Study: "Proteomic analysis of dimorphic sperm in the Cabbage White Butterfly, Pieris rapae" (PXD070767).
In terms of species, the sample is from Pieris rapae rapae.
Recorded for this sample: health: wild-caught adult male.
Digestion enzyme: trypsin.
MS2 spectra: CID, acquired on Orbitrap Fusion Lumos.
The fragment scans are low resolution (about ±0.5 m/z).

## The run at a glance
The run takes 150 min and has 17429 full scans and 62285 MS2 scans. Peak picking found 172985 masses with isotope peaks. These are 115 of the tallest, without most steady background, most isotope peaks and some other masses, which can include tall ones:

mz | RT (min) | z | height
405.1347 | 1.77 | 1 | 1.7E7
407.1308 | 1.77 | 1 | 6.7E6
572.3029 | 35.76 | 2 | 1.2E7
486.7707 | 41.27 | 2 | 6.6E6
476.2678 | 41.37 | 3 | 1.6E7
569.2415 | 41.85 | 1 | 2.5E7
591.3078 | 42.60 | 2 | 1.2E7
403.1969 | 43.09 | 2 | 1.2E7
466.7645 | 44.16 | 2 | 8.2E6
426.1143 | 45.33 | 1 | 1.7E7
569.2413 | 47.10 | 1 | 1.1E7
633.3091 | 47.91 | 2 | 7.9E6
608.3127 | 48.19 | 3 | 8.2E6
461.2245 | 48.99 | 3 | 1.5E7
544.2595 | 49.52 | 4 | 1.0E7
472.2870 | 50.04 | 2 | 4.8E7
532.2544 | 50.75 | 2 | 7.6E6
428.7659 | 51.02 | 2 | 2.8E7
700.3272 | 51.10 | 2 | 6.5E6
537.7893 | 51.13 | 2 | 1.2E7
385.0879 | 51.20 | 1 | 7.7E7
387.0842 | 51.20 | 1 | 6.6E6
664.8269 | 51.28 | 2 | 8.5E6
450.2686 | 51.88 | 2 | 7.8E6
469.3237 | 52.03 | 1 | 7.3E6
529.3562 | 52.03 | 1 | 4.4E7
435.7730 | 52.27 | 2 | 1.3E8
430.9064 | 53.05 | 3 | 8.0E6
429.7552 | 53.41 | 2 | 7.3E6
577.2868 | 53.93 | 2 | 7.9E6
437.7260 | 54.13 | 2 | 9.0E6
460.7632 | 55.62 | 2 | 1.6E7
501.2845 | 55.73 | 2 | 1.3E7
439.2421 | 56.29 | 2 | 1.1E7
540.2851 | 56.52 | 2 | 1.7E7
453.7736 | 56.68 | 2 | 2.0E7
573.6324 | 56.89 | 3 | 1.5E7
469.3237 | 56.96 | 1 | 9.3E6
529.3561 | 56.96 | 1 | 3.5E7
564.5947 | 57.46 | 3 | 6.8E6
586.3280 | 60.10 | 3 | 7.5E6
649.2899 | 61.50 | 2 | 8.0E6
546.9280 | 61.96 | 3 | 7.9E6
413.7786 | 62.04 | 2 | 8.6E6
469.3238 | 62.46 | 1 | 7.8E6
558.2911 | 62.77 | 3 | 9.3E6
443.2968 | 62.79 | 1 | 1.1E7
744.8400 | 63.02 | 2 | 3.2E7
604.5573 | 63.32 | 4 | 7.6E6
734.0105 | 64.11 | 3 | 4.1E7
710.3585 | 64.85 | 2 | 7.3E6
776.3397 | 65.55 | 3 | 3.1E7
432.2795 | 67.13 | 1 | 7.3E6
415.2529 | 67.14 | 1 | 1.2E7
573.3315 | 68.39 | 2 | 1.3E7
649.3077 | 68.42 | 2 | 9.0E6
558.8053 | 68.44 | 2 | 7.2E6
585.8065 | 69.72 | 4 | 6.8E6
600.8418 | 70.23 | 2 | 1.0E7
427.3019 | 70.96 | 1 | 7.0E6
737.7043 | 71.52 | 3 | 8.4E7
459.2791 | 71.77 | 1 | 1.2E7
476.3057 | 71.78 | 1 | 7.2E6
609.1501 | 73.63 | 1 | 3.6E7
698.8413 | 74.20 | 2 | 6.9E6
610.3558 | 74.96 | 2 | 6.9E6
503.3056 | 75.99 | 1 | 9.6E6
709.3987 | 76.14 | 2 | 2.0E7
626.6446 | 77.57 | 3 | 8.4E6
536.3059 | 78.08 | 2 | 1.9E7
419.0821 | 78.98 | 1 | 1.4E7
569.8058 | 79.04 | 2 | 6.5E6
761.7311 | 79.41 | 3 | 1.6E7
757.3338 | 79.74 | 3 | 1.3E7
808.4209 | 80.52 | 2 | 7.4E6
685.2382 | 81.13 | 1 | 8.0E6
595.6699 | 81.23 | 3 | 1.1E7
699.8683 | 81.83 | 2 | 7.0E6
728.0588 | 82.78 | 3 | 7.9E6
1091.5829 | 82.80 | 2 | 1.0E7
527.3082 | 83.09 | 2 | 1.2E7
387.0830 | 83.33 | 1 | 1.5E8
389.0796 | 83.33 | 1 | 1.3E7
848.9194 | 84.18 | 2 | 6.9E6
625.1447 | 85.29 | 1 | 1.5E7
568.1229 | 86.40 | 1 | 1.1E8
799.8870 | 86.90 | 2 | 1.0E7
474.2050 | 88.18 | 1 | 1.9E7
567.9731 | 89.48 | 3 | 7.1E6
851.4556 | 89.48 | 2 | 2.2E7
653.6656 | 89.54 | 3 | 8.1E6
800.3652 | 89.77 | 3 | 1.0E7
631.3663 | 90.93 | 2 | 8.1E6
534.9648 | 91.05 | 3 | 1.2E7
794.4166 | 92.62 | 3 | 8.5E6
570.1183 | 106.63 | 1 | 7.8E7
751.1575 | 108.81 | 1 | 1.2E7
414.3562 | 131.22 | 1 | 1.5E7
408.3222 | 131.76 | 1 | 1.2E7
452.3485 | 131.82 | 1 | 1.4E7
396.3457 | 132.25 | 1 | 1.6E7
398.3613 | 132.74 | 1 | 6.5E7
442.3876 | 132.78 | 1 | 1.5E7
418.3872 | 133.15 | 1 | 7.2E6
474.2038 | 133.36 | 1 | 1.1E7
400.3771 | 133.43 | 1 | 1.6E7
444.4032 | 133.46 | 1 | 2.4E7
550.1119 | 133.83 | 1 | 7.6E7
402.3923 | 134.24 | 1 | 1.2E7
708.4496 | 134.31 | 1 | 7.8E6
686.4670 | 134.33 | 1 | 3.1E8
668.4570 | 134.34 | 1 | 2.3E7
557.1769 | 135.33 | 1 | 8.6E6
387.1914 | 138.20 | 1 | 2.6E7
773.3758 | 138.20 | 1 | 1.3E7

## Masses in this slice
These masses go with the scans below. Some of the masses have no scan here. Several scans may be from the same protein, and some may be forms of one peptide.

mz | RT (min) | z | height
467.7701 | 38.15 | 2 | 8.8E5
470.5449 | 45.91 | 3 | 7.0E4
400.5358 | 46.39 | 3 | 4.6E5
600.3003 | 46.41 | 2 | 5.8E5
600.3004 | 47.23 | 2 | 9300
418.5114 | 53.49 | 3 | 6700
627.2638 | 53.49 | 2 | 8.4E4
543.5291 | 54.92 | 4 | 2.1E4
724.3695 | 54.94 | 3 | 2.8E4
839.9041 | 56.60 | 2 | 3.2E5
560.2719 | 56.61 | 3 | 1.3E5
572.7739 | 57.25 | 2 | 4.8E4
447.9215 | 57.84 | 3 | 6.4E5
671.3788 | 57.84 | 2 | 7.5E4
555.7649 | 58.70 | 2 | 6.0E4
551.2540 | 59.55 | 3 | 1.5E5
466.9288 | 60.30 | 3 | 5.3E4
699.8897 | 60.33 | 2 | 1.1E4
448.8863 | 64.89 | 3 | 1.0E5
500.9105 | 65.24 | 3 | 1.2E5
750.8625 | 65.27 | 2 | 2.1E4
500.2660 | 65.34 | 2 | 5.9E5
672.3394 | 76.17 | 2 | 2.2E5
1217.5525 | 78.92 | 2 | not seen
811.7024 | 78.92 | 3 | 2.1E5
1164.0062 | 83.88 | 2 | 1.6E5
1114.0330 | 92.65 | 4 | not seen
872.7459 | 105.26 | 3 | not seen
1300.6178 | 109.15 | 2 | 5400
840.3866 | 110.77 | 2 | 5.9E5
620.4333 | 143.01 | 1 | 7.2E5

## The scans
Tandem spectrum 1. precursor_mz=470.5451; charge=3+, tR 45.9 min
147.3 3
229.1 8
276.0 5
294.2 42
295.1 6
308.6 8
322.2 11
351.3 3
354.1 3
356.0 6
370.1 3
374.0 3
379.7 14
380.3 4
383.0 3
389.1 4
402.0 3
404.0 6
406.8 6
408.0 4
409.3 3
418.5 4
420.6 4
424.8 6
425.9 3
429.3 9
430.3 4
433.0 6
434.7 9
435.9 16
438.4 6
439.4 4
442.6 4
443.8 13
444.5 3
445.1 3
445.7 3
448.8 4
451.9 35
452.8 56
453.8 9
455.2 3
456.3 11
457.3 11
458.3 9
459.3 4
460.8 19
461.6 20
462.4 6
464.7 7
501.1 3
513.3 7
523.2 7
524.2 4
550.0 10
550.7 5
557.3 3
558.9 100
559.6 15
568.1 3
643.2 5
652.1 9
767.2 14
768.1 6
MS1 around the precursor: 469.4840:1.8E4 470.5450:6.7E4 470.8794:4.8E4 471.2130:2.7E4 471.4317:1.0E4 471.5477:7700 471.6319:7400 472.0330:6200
Proposed sequence: RHYWDENDFK
Probability correct: 99%
Alternative assignments: -
Protein: Uncharacterized protein (PMACD_LOCUS12909, A0A821WBV4, Pieris macdunnoughi)
Annotation:
229.1 b3++
294.2 y2+
322.2 b4++
379.7 b5++
409.3 y3+
429.3 a3+
457.3 b3+
523.2 y4+
558.9 y8++ or b8++
643.2 b4+
652.1 y5+
767.2 y6+
768.1 y6+ iso1

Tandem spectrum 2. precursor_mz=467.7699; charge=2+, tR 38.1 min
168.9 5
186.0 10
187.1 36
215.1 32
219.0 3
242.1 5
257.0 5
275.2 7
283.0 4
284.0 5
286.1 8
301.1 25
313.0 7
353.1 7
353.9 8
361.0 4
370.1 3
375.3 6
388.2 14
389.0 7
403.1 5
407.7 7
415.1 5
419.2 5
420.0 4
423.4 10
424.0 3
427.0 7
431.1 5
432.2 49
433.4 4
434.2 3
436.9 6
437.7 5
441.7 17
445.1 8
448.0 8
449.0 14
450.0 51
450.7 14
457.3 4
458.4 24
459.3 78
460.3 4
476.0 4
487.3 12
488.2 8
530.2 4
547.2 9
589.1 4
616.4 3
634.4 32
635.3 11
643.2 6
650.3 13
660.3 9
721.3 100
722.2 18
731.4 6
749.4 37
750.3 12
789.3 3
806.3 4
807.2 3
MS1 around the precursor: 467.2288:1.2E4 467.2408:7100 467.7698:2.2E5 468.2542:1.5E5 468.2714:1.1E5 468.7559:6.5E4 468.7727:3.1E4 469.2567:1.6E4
Proposed sequence: ANDFVLKK
Probability correct: 95%
Alternative assignments: -
Protein: Uncharacterized protein (PMACD_LOCUS12909, A0A821WBV4, Pieris macdunnoughi)
Annotation:
168.9 b2-NH3+
186.0 b2+
275.2 y2+
283.0 b3-H2O+
284.0 b3-NH3+
301.1 b3+
388.2 y3+
423.4 y7-H2O++
431.1 b4-NH3+
432.2 y7++
487.3 y4+
530.2 b5-NH3+
547.2 b5+
634.4 y5+
635.3 y5+ iso1
643.2 b6-NH3+
660.3 b6+
731.4 y6-H2O+
749.4 y6+
750.3 y6+ iso1

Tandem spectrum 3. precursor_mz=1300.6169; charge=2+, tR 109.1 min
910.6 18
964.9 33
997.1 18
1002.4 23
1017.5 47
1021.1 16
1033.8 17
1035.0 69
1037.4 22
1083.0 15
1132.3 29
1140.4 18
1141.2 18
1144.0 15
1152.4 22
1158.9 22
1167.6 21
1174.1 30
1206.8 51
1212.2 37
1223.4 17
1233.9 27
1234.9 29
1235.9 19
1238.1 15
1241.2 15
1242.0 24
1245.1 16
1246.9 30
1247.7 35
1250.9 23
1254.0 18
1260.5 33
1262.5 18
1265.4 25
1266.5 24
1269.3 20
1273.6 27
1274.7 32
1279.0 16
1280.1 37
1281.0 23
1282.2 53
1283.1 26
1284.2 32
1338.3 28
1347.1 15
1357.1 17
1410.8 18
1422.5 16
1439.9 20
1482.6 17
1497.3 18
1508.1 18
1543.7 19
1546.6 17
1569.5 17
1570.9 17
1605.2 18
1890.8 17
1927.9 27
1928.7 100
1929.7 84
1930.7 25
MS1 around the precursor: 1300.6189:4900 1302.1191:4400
Proposed sequence: QDMIAIPDFSAGAMEN(+0.98)WGLITYR
Probability correct: 15%
Alternative assignments: QDMIAIPDFSAGAMENWGLITYR via the M+1 peak, probability 10%
The extra dalton could be deamidation or an isotope peak.
Protein: Aminopeptidase (A0A220K8P2, Pieris rapae), if the peptide is right
Annotation (best match):
964.9 y17++
1152.4 y9+
1265.4 y10-H2O+
1266.5 y10-H2O+ iso1
1482.6 y13+
1569.5 y14+
1928.7 y17+
1929.7 y17+ iso1

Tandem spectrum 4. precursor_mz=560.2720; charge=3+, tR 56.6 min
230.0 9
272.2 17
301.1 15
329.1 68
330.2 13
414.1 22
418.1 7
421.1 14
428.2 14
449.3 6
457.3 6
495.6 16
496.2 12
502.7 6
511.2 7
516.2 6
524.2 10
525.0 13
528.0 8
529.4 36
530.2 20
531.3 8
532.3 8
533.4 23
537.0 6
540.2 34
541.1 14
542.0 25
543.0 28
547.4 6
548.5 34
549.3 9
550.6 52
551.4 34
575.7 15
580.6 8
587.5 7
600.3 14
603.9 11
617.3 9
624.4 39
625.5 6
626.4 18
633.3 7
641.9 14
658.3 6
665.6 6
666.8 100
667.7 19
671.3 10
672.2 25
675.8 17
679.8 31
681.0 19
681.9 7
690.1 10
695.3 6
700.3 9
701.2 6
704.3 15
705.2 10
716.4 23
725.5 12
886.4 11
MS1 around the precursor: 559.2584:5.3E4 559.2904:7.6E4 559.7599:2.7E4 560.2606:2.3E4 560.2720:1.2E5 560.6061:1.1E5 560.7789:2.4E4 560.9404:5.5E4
Proposed sequence: NDAIDQTSYAATVGPR
Probability correct: 99%
Alternative assignments: -
Protein: Aminopeptidase (A0A220K8P2, Pieris rapae)
Annotation:
230.0 b2+
272.2 y2+
301.1 b3+
329.1 y3+
414.1 b4+ or b8-H2O++
428.2 y4+
529.4 y5+
540.2 b10++
575.7 y11++ or b11++
600.3 y6+
617.3 b12-H2O++
626.4 b12++
633.3 y12++
666.8 b13-H2O++
671.3 y7+
675.8 b13++
690.1 y13++
695.3 b14-H2O++
704.3 b14++
725.5 y14++

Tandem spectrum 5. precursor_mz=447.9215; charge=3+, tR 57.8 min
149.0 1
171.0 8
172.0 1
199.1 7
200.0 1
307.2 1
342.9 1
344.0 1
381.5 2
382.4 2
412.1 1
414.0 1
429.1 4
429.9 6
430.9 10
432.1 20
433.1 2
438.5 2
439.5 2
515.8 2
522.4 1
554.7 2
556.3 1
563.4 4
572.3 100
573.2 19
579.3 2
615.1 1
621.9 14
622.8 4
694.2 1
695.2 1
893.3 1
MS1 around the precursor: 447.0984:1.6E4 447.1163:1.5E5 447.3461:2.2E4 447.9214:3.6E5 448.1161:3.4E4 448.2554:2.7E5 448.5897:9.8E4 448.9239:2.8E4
Proposed sequence: VVLHAQDFTIAK
Probability correct: 99%
Alternative assignments: -
Protein: Aminopeptidase (A0A220K8P2, Pieris rapae)
Annotation:
171.0 a2+
199.1 b2+
382.4 b7++
432.1 y4+
433.1 y4+ iso1
515.8 y9++
572.3 y10++
579.3 y5+
621.9 y11++

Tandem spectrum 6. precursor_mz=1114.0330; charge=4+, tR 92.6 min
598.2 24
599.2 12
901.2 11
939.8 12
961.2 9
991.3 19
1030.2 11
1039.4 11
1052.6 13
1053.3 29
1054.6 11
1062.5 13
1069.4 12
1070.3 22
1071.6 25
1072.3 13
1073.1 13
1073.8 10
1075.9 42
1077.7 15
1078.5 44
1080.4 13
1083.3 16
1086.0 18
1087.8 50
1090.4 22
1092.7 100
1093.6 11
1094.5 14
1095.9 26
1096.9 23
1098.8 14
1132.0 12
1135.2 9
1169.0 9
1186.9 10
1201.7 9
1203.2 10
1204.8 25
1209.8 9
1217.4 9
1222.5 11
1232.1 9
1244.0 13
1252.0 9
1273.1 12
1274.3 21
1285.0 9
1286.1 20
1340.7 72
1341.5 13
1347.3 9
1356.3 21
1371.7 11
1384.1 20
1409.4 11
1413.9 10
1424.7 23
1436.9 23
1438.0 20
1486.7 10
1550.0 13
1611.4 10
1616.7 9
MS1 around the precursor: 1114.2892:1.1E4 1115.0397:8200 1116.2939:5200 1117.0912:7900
Proposed sequence: HSYGNAEQDDLWAELTQEAQKAGGLTANVTVKEVM(+15.99)DTWTK via the M+2 peak
Probability correct: 30%
Alternative assignments: -
Protein: Aminopeptidase (A0A220K8P2, Pieris rapae), if the peptide is right
Annotation:
1083.3 y20++
1550.0 b29++
1611.4 y29++
1616.7 b14+

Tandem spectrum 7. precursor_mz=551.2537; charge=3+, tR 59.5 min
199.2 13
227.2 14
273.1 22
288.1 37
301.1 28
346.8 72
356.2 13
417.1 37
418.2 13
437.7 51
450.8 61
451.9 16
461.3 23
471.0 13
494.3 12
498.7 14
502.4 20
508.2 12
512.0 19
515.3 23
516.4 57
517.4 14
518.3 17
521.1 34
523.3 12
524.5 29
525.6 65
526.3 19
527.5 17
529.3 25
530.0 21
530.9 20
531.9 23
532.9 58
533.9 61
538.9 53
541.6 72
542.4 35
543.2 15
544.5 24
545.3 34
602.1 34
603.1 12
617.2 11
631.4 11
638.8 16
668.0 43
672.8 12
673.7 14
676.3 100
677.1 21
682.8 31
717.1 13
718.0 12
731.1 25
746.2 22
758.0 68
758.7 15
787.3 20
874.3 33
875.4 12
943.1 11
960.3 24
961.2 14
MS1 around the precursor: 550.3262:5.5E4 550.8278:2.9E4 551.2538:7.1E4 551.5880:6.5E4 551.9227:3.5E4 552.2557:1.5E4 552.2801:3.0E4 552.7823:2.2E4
Proposed sequence: HYWDENDFKELR
Probability correct: 99%
Alternative assignments: -
Protein: a variant or close relative of Uncharacterized protein (PMACD_LOCUS12909, A0A821WBV4, Pieris macdunnoughi)
Annotation:
273.1 y4++ or a2+
288.1 y2+
301.1 b2+
346.8 y5++
417.1 y3+
418.2 y3+ iso1
461.3 y7++
525.6 y8++
602.1 b4+
603.1 b4+ iso1
673.7 b10-H2O++
676.3 y10++
682.8 b10++
758.0 y11++
960.3 b7+
961.2 b7+ iso1

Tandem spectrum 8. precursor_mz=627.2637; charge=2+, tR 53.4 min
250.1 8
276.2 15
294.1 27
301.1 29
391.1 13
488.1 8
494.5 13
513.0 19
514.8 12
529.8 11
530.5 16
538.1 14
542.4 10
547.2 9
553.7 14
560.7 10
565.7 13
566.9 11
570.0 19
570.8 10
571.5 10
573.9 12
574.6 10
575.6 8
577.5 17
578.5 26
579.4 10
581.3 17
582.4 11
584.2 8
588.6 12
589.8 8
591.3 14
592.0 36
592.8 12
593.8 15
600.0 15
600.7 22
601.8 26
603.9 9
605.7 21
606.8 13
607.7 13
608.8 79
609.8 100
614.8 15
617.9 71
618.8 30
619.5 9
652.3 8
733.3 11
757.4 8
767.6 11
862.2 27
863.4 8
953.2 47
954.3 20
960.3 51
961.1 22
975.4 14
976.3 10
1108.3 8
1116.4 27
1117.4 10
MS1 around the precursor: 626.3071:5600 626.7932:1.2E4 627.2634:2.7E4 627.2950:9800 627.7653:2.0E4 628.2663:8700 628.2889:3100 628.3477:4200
Against scan 1, this peptide measures about 156.10 Da lighter. Recurring here: that scan's y2+ and y5+. Moved by the same mass: scan 1's b3+ to 301.1 (b2+ here).
Proposed sequence: HYWDENDFK
Probability correct: 99%
Alternative assignments: -
Protein: Uncharacterized protein (PMACD_LOCUS12909, A0A821WBV4, Pieris macdunnoughi)
Annotation:
294.1 y2+
301.1 b2+
391.1 y3-H2O+
584.2 b4-H2O+
617.9 precursor-H2O++
652.3 y5+
953.2 y7+
954.3 y7+ iso1
960.3 b7+
961.1 b7+ iso1
1116.4 y8+
1117.4 y8+ iso1

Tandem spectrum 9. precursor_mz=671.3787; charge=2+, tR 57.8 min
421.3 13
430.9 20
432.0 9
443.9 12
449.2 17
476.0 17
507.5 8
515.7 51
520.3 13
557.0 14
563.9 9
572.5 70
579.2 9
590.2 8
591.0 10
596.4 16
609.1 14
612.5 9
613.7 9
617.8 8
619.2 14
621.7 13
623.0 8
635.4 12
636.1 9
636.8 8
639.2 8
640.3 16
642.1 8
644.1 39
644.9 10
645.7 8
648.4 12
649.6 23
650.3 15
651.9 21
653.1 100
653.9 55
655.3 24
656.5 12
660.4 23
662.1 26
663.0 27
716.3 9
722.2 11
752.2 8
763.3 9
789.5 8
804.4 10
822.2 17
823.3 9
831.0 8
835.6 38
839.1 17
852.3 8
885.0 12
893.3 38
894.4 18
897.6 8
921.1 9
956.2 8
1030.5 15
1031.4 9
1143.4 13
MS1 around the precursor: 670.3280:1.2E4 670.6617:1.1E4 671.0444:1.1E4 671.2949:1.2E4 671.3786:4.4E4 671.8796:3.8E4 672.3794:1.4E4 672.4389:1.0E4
Same neutral mass as scan 5, in a different charge state and at about the same time. The peaks in common include scan 5's y5+, y9++, y10++ and y11++.
Proposed sequence: VVLHAQDFTIAK
Probability correct: 99%
Alternative assignments: -
Protein: Aminopeptidase (A0A220K8P2, Pieris rapae)
Annotation:
449.2 b4+
515.7 y9++
520.3 b5+
572.5 y10++
579.2 y5+
621.7 y11++
648.4 b6+
763.3 b7+
822.2 y7+
823.3 y7+ iso1
893.3 y8+
894.4 y8+ iso1
1030.5 y9+
1031.4 y9+ iso1
1143.4 y10+

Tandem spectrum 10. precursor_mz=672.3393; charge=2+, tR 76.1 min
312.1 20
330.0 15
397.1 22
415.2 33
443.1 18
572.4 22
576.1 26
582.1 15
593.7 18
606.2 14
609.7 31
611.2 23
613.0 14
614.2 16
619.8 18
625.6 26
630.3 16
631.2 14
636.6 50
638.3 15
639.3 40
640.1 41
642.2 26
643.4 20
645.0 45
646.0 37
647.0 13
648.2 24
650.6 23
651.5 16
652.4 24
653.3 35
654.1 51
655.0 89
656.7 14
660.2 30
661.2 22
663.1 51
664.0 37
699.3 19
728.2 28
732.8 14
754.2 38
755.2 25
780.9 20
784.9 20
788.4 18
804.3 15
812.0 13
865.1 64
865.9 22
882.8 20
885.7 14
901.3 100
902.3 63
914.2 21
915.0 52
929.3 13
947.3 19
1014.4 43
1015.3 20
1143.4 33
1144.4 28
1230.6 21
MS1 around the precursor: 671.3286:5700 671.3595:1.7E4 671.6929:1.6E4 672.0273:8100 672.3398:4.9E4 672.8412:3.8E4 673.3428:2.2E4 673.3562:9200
Proposed sequence: ISEIFDEISYK
Probability correct: 99%
Alternative assignments: -
Protein: Aminopeptidase (A0A220K8P2, Pieris rapae)
Annotation:
312.1 b3-H2O+
330.0 b3+
397.1 y3+
415.2 a4+
443.1 b4+
639.3 y5+
663.1 precursor-H2O++
754.2 y6+
901.3 y7+
902.3 y7+ iso1
947.3 b8+
1014.4 y8+
1015.3 y8+ iso1
1143.4 y9+
1144.4 y9+ iso1
1230.6 y10+

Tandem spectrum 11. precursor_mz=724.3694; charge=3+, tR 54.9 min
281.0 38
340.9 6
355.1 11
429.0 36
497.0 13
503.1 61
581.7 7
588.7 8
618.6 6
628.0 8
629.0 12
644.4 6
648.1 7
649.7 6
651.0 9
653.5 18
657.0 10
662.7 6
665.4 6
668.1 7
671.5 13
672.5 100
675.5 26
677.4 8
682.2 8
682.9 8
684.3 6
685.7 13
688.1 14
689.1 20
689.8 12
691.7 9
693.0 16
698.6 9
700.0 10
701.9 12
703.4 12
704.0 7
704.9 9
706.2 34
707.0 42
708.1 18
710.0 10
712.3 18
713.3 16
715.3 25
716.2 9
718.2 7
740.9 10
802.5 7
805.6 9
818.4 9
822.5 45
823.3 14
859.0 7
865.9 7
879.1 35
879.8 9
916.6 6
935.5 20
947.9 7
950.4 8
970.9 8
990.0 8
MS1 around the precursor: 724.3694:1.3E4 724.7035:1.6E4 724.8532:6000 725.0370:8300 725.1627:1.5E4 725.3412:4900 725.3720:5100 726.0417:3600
Proposed sequence: ETALLYDKEQSSFINKER
Probability correct: 90%
Alternative assignments: -
Protein: Aminopeptidase (A0A220K8P2, Pieris rapae)
Annotation:
740.9 y12++
822.5 y13++
879.1 y14++
916.6 b8-H2O+
935.5 y15++
970.9 y16++

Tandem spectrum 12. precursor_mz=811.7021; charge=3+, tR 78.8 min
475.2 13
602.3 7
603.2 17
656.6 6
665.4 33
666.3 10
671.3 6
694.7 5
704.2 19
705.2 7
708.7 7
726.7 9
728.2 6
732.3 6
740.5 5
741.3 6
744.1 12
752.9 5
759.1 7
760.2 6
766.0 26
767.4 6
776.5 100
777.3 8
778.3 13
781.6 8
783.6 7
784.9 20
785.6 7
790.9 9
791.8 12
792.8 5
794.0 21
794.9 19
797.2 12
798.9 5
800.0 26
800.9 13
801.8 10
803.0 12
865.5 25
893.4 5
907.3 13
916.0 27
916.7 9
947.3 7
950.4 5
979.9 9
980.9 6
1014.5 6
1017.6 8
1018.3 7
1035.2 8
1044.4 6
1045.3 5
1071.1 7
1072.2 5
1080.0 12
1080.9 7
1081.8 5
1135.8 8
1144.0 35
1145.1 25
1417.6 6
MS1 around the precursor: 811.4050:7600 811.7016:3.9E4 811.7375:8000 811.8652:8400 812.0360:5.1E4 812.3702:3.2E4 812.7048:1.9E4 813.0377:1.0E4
Proposed sequence: HSYGNAEQDDLWAELTQEAQK
Probability correct: 99%
Alternative assignments: -
Protein: Aminopeptidase (A0A220K8P2, Pieris rapae)
Annotation:
475.2 y4+
603.2 y5+
704.2 y6+
705.2 y6+ iso1
708.7 b12++
741.3 b7-H2O+
744.1 b13++
759.1 b7+
800.0 b14-H2O++
865.5 b15++
907.3 b16-NH3++ or b16-H2O++
916.0 b16++
979.9 b17++
1017.6 y9+
1044.4 b18++
1080.0 b19++
1144.0 b20++

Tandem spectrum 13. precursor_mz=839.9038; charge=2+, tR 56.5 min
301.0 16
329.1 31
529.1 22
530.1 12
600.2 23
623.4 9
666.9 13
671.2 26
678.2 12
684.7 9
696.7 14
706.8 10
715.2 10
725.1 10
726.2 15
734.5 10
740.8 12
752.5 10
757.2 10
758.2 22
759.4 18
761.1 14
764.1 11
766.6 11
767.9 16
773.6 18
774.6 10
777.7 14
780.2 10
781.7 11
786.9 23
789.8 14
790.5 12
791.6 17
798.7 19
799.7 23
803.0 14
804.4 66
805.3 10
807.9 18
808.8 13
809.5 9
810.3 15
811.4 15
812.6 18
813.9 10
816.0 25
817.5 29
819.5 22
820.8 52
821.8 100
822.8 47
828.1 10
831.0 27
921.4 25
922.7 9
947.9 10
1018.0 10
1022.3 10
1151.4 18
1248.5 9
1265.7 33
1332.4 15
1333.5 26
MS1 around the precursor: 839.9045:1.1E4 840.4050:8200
The same neutral mass as scan 4, at another charge and at about the same time. Recurring here: that scan's b3+, y3+, y6+ and y7+.
Proposed sequence: NDAIDQTSYAATVGPR
Probability correct: 99%
Alternative assignments: -
Protein: Aminopeptidase (A0A220K8P2, Pieris rapae)
Annotation:
301.0 b3+
329.1 y3+
529.1 b5+
600.2 y6+
671.2 y7+
758.2 b7+
831.0 precursor-H2O++
921.4 y9+
1022.3 y10+
1248.5 y12-NH3+
1265.7 y12+
1333.5 b13-NH3+

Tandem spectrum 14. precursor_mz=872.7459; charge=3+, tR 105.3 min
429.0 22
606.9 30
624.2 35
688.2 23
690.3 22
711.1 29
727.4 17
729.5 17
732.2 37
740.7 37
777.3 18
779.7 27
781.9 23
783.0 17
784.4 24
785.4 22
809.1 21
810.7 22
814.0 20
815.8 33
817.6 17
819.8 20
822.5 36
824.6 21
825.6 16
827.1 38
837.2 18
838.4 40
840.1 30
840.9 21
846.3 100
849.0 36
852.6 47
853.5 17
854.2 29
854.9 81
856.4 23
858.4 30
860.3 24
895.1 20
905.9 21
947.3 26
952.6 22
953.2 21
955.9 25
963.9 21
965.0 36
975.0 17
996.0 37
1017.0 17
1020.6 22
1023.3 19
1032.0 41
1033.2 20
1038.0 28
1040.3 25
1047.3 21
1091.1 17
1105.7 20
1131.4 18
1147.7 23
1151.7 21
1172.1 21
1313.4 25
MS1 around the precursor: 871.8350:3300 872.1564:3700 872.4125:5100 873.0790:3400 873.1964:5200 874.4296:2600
Proposed sequence: QDM(+15.99)IAIPDFSAGAMENWGLITYR via the M+1 peak
Probability correct: 25%
Alternative assignments: -
Protein: Aminopeptidase (A0A220K8P2, Pieris rapae), if the peptide is right
Annotation:
688.2 b6+
858.4 y15++
947.3 b17++
1151.7 y9+

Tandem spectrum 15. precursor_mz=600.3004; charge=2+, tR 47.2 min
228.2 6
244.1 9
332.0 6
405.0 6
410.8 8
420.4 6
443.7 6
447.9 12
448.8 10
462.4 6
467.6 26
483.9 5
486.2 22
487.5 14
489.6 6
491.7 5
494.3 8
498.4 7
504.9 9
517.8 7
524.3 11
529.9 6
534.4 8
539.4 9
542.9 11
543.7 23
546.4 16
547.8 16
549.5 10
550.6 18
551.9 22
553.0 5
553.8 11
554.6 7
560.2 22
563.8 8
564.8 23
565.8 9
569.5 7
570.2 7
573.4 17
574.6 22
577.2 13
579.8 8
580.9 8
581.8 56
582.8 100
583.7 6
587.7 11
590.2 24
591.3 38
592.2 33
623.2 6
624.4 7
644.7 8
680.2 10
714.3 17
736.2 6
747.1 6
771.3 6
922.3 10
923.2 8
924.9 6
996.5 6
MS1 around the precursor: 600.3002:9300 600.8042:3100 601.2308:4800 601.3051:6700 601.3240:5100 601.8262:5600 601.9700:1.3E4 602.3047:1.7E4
Proposed sequence: NYWIHGPQGK
Probability correct: 99%
Alternative assignments: -
Protein: Uncharacterized protein (PMACD_LOCUS12909, A0A821WBV4, Pieris macdunnoughi)
Annotation:
332.0 y3+
486.2 y5+
560.2 b4-NH3+
577.2 b4+
591.3 precursor-H2O++
623.2 y6+
714.3 b5+
771.3 b6+
922.3 y8+
923.2 y8+ iso1
996.5 b8+

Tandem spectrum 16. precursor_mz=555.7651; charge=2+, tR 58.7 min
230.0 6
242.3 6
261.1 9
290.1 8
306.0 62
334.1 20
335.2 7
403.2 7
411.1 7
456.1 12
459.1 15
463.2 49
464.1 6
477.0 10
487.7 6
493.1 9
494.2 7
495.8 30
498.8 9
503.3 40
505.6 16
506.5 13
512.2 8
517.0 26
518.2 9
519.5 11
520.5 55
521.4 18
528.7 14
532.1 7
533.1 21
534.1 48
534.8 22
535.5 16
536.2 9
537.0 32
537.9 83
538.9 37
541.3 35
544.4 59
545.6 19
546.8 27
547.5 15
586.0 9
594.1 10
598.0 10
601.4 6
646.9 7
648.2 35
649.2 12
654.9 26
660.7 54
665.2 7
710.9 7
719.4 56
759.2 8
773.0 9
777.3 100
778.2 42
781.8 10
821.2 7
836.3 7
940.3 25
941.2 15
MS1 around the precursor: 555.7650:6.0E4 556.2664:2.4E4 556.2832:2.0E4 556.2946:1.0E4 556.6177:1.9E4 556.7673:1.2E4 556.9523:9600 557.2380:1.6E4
Proposed sequence: (+57.02)-IYEMNLDR
Probability correct: 85%
Alternative assignments: -
Protein: Uncharacterized protein (PMACD_LOCUS12909, A0A821WBV4, Pieris macdunnoughi)
Annotation:
290.1 y2+
306.0 a2+
334.1 b2+
403.2 y3+
463.2 b3+
464.1 b3+ iso1
546.8 precursor-H2O++
594.1 b4+
648.2 y5+
649.2 y5+ iso1
777.3 y6+
778.2 y6+ iso1
821.2 b6+
940.3 y7+
941.2 y7+ iso1

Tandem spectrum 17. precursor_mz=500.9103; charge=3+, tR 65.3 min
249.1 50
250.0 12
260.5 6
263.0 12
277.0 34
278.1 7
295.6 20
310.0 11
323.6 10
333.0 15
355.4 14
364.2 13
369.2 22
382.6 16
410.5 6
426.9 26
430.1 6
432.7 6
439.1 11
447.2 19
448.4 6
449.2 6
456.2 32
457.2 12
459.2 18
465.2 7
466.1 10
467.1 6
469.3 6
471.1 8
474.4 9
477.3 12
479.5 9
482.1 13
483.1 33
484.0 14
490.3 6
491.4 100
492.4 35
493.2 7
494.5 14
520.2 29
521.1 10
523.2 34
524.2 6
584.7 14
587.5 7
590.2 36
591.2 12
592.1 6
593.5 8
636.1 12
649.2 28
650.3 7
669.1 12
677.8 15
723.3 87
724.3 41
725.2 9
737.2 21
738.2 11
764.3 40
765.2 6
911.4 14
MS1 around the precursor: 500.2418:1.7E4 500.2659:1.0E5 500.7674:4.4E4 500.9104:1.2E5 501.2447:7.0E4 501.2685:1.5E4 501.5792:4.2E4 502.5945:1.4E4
Proposed sequence: KGFPC(+57.02)FDEPIYK
Probability correct: 99%
Alternative assignments: -
Protein: Aminopeptidase (A0A220K8P2, Pieris rapae)
Annotation:
260.5 y4++
295.6 b5++
310.0 y2+
333.0 b3+
369.2 b6++
382.6 y6++
426.9 b7++
430.1 b4+
456.2 y7++
482.1 b8-H2O++
491.4 b8++
520.2 y4+
521.1 y4+ iso1
584.7 y9++
590.2 b5+
591.2 b5+ iso1
649.2 y5+
650.3 y5+ iso1
677.8 b11++ or y11-H2O++
737.2 b6+
738.2 b6+ iso1
764.3 y6+
765.2 y6+ iso1
911.4 y7+

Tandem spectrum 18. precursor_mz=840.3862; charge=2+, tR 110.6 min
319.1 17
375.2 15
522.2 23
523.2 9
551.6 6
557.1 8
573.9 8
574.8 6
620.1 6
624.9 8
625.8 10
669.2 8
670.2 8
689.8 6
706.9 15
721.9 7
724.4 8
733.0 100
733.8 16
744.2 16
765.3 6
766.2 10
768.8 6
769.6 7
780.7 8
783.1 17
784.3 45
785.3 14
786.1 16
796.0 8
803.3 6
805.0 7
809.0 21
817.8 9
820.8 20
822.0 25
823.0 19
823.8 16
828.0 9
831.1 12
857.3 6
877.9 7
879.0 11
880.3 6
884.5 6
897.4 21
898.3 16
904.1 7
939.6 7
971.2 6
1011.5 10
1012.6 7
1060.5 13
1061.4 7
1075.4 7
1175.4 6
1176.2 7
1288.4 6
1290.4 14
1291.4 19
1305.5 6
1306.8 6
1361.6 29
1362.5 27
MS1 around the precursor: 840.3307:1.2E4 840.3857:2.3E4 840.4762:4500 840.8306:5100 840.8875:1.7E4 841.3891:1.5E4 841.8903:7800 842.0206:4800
Proposed sequence: NGFADDYIDFFSLR
Probability correct: 99%
Alternative assignments: -
Protein: a variant or close relative of Uncharacterized protein (PMACD_LOCUS12909, A0A821WBV4, Pieris macdunnoughi)
Annotation:
319.1 b3+
375.2 y3+
522.2 y4+
523.2 y4+ iso1
620.1 b6+
669.2 y5+
765.3 b7-H2O+
766.2 b7-NH3+
783.1 b7+
784.3 y6+
785.3 y6+ iso1
897.4 y7+
898.3 y7+ iso1
1011.5 b9+
1012.6 b9+ iso1
1060.5 y8+
1061.4 y8+ iso1
1175.4 y9+
1288.4 b11-NH3+
1290.4 y10+
1305.5 b11+
1361.6 y11+
1362.5 y11+ iso1

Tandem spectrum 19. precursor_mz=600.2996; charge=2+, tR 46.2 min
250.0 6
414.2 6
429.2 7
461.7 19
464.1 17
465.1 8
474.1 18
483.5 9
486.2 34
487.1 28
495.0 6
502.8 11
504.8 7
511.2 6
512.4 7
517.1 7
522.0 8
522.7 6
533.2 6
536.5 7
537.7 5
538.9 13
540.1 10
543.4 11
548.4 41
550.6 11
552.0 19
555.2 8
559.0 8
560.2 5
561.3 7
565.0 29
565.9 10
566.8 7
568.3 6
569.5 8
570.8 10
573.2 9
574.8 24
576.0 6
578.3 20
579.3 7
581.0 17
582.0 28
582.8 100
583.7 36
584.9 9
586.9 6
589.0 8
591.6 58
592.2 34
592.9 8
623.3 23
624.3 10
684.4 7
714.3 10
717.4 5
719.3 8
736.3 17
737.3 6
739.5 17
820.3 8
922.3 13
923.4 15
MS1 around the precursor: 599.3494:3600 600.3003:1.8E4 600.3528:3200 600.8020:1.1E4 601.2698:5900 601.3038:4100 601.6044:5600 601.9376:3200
The same precursor as scan 15. Recurring here: that scan's b5+, y5+, y6+ and y8+.
Proposed sequence: NYWIHGPQGK
Probability correct: 99%
Alternative assignments: -
Protein: Uncharacterized protein (PMACD_LOCUS12909, A0A821WBV4, Pieris macdunnoughi)
Annotation:
429.2 y4+
461.7 y8++
464.1 b3+
486.2 y5+
543.4 y9++
591.6 precursor-H2O++
592.2 precursor-NH3++
623.3 y6+
624.3 y6+ iso1
714.3 b5+
719.3 y7-NH3+
736.3 y7+
737.3 y7+ iso1
922.3 y8+

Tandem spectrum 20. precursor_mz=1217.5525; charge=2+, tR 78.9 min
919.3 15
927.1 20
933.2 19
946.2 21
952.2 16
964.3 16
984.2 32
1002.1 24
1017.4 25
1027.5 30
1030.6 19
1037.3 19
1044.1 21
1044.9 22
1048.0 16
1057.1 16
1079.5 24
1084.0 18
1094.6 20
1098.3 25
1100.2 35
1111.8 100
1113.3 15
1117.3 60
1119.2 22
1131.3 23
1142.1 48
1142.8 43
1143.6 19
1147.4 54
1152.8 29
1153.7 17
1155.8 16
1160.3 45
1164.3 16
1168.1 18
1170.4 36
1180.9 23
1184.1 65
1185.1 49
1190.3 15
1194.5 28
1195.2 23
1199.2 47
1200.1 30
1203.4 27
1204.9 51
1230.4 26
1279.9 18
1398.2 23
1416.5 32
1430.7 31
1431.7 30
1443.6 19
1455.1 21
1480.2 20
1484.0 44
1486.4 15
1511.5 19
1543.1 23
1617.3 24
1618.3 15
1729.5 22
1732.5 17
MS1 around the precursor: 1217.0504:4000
Proposed sequence: HSYGNAEQDDLWAELTQEAQK via the M+1 peak
Probability correct: 70%
Alternative assignments: -
Protein: Aminopeptidase (A0A220K8P2, Pieris rapae), if the peptide is right
Annotation:
1017.4 y9+
1117.3 b10+
1203.4 y10+
1230.4 b11+
1416.5 b12+

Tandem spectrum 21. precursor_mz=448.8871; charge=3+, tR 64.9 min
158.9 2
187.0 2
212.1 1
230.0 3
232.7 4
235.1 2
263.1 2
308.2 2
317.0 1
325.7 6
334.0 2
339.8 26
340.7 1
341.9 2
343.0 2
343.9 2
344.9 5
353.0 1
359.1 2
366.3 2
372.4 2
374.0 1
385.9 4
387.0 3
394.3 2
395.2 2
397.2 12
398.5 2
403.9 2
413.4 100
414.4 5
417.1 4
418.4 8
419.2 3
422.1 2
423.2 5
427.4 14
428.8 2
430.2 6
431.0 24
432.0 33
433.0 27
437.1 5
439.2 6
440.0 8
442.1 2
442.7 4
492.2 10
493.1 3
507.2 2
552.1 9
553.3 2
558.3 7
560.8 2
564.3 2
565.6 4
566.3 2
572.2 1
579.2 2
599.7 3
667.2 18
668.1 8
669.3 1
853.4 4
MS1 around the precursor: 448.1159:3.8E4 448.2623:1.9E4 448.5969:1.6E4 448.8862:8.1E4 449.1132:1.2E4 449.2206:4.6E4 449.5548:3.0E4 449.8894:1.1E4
Proposed sequence: TKYVWDEFEK
Probability correct: 99%
Alternative assignments: -
Protein: Aminopeptidase (A0A220K8P2, Pieris rapae)
Annotation:
339.8 b5++
397.2 b6++
423.2 y3+
427.4 y6++
492.2 b4+
493.1 b4+ iso1
552.1 y4+
553.3 y4+ iso1
558.3 y8++
599.7 b9++
667.2 y5+
668.1 y5+ iso1
853.4 y6+

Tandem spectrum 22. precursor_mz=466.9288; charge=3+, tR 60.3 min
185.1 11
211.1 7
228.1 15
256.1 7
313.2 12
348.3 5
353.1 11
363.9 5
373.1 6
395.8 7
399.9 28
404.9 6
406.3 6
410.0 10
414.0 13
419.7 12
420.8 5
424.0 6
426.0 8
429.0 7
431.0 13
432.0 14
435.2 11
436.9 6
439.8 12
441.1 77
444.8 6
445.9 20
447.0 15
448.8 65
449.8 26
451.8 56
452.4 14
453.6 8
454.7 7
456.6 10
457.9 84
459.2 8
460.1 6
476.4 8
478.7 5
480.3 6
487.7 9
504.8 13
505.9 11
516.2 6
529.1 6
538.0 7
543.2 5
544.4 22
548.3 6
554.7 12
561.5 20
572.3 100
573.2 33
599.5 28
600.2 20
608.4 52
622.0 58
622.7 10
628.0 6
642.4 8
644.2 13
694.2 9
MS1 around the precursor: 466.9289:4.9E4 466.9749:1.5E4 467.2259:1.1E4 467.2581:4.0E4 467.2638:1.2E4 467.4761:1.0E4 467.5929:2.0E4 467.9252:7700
Against scan 5, this peptide measures about 57.02 Da heavier. Shared peaks include scan 5's y10++ and y11++. Moved by the same mass: scan 5's b2+ to 256.1.
Proposed sequence: (+57.02)-VVLHAQDFTIAK
Probability correct: 85%
Alternative assignments: -
Protein: Aminopeptidase (A0A220K8P2, Pieris rapae)
Annotation:
228.1 a2+
256.1 b2+
313.2 y3-H2O+
353.1 b6++
572.3 y10++
622.0 y11++
694.2 y6+

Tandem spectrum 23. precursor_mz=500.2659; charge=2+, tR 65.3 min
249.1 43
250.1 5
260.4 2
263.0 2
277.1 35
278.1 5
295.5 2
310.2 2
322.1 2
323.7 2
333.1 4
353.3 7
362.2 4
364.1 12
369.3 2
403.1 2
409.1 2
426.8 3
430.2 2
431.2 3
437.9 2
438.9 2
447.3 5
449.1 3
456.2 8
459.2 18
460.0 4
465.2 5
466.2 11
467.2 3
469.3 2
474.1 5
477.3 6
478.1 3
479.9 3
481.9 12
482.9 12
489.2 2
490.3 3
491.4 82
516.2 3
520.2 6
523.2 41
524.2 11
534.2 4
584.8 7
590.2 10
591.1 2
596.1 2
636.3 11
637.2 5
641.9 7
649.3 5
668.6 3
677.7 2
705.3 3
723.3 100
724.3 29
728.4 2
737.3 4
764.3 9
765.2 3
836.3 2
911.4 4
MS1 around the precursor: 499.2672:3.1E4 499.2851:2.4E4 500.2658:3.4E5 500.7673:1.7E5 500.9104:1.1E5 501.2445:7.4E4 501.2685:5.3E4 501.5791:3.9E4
Proposed sequence: YLSLGGSFR
Probability correct: 99%
Alternative assignments: -
Protein: Aminopeptidase (A0A220K8P2, Pieris rapae)
Annotation:
249.1 a2+
277.1 b2+
322.1 y2+
364.1 b3+
459.2 b4-H2O+
460.0 b4-H2O+ iso1
466.2 y4+
467.2 y4+ iso1
477.3 b4+
491.4 precursor-H2O++
516.2 b5-H2O+
523.2 y5+
524.2 y5+ iso1
534.2 b5+
636.3 y6+
637.2 y6+ iso1
705.3 y7-H2O+
723.3 y7+
724.3 y7+ iso1
836.3 y8+

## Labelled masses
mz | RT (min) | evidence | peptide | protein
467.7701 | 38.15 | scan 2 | ANDFVLKK | Uncharacterized protein (A0A821WBV4)
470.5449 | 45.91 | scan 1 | RHYWDENDFK | Uncharacterized protein (A0A821WBV4)
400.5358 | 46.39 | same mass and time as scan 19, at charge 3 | NYWIHGPQGK | Uncharacterized protein (A0A821WBV4)
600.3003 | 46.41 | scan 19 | NYWIHGPQGK | Uncharacterized protein (A0A821WBV4)
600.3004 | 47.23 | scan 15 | NYWIHGPQGK | Uncharacterized protein (A0A821WBV4)
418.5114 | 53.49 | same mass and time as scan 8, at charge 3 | HYWDENDFK | Uncharacterized protein (A0A821WBV4)
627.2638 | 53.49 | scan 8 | HYWDENDFK | Uncharacterized protein (A0A821WBV4)
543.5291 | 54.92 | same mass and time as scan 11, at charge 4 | ETALLYDKEQSSFINKER | Aminopeptidase (A0A220K8P2)
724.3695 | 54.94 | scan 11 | ETALLYDKEQSSFINKER | Aminopeptidase (A0A220K8P2)
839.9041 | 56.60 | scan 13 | NDAIDQTSYAATVGPR | Aminopeptidase (A0A220K8P2)
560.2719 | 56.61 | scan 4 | NDAIDQTSYAATVGPR | Aminopeptidase (A0A220K8P2)
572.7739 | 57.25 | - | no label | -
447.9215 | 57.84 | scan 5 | VVLHAQDFTIAK | Aminopeptidase (A0A220K8P2)
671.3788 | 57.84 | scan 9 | VVLHAQDFTIAK | Aminopeptidase (A0A220K8P2)
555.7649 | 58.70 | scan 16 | (+57.02)-IYEMNLDR | Uncharacterized protein (A0A821WBV4)
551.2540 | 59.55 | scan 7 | HYWDENDFKELR | a variant or close relative of Uncharacterized protein (A0A821WBV4)
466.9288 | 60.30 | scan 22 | (+57.02)-VVLHAQDFTIAK | Aminopeptidase (A0A220K8P2)
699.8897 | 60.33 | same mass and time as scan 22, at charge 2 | (+57.02)-VVLHAQDFTIAK | Aminopeptidase (A0A220K8P2)
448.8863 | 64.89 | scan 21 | TKYVWDEFEK | Aminopeptidase (A0A220K8P2)
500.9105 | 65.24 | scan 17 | KGFPC(+57.02)FDEPIYK | Aminopeptidase (A0A220K8P2)
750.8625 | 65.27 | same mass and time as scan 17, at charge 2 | KGFPC(+57.02)FDEPIYK | Aminopeptidase (A0A220K8P2)
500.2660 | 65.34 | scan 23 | YLSLGGSFR | Aminopeptidase (A0A220K8P2)
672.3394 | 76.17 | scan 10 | ISEIFDEISYK | Aminopeptidase (A0A220K8P2)
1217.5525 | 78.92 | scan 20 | HSYGNAEQDDLWAELTQEAQK via the M+1 peak (uncertain) | Aminopeptidase (A0A220K8P2), if the peptide is right
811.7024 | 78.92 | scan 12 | HSYGNAEQDDLWAELTQEAQK | Aminopeptidase (A0A220K8P2)
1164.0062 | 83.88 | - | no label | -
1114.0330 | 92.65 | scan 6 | HSYGNAEQDDLWAELTQEAQKAGGLTANVTVKEVM(+15.99)DTWTK via the M+2 peak (only a guess) | Aminopeptidase (A0A220K8P2), if the peptide is right
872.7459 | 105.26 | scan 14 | QDM(+15.99)IAIPDFSAGAMENWGLITYR via the M+1 peak (only a guess) | Aminopeptidase (A0A220K8P2), if the peptide is right
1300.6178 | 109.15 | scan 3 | QDMIAIPDFSAGAMEN(+0.98)WGLITYR (only a guess) | Aminopeptidase (A0A220K8P2), if the peptide is right
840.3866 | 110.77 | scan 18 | NGFADDYIDFFSLR | a variant or close relative of Uncharacterized protein (A0A821WBV4)
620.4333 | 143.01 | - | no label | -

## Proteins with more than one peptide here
- Scans 1, 2, 7, 8, 15, 16, 18 and 19: 7 peptides of Uncharacterized protein (PMACD_LOCUS12909, A0A821WBV4, Pieris macdunnoughi) or of its close relatives.
- Scans 4, 5, 9, 10, 11, 12, 13, 17, 21, 22 and 23: 8 peptides of Aminopeptidase (A0A220K8P2, Pieris rapae). These scans cover residues 65-76, 161-172, 220-229, 265-280, 321-338, 422-432, 461-481 and 525-533 of its 931 residues. Scans 3, 6, 14 and 20 may belong here too.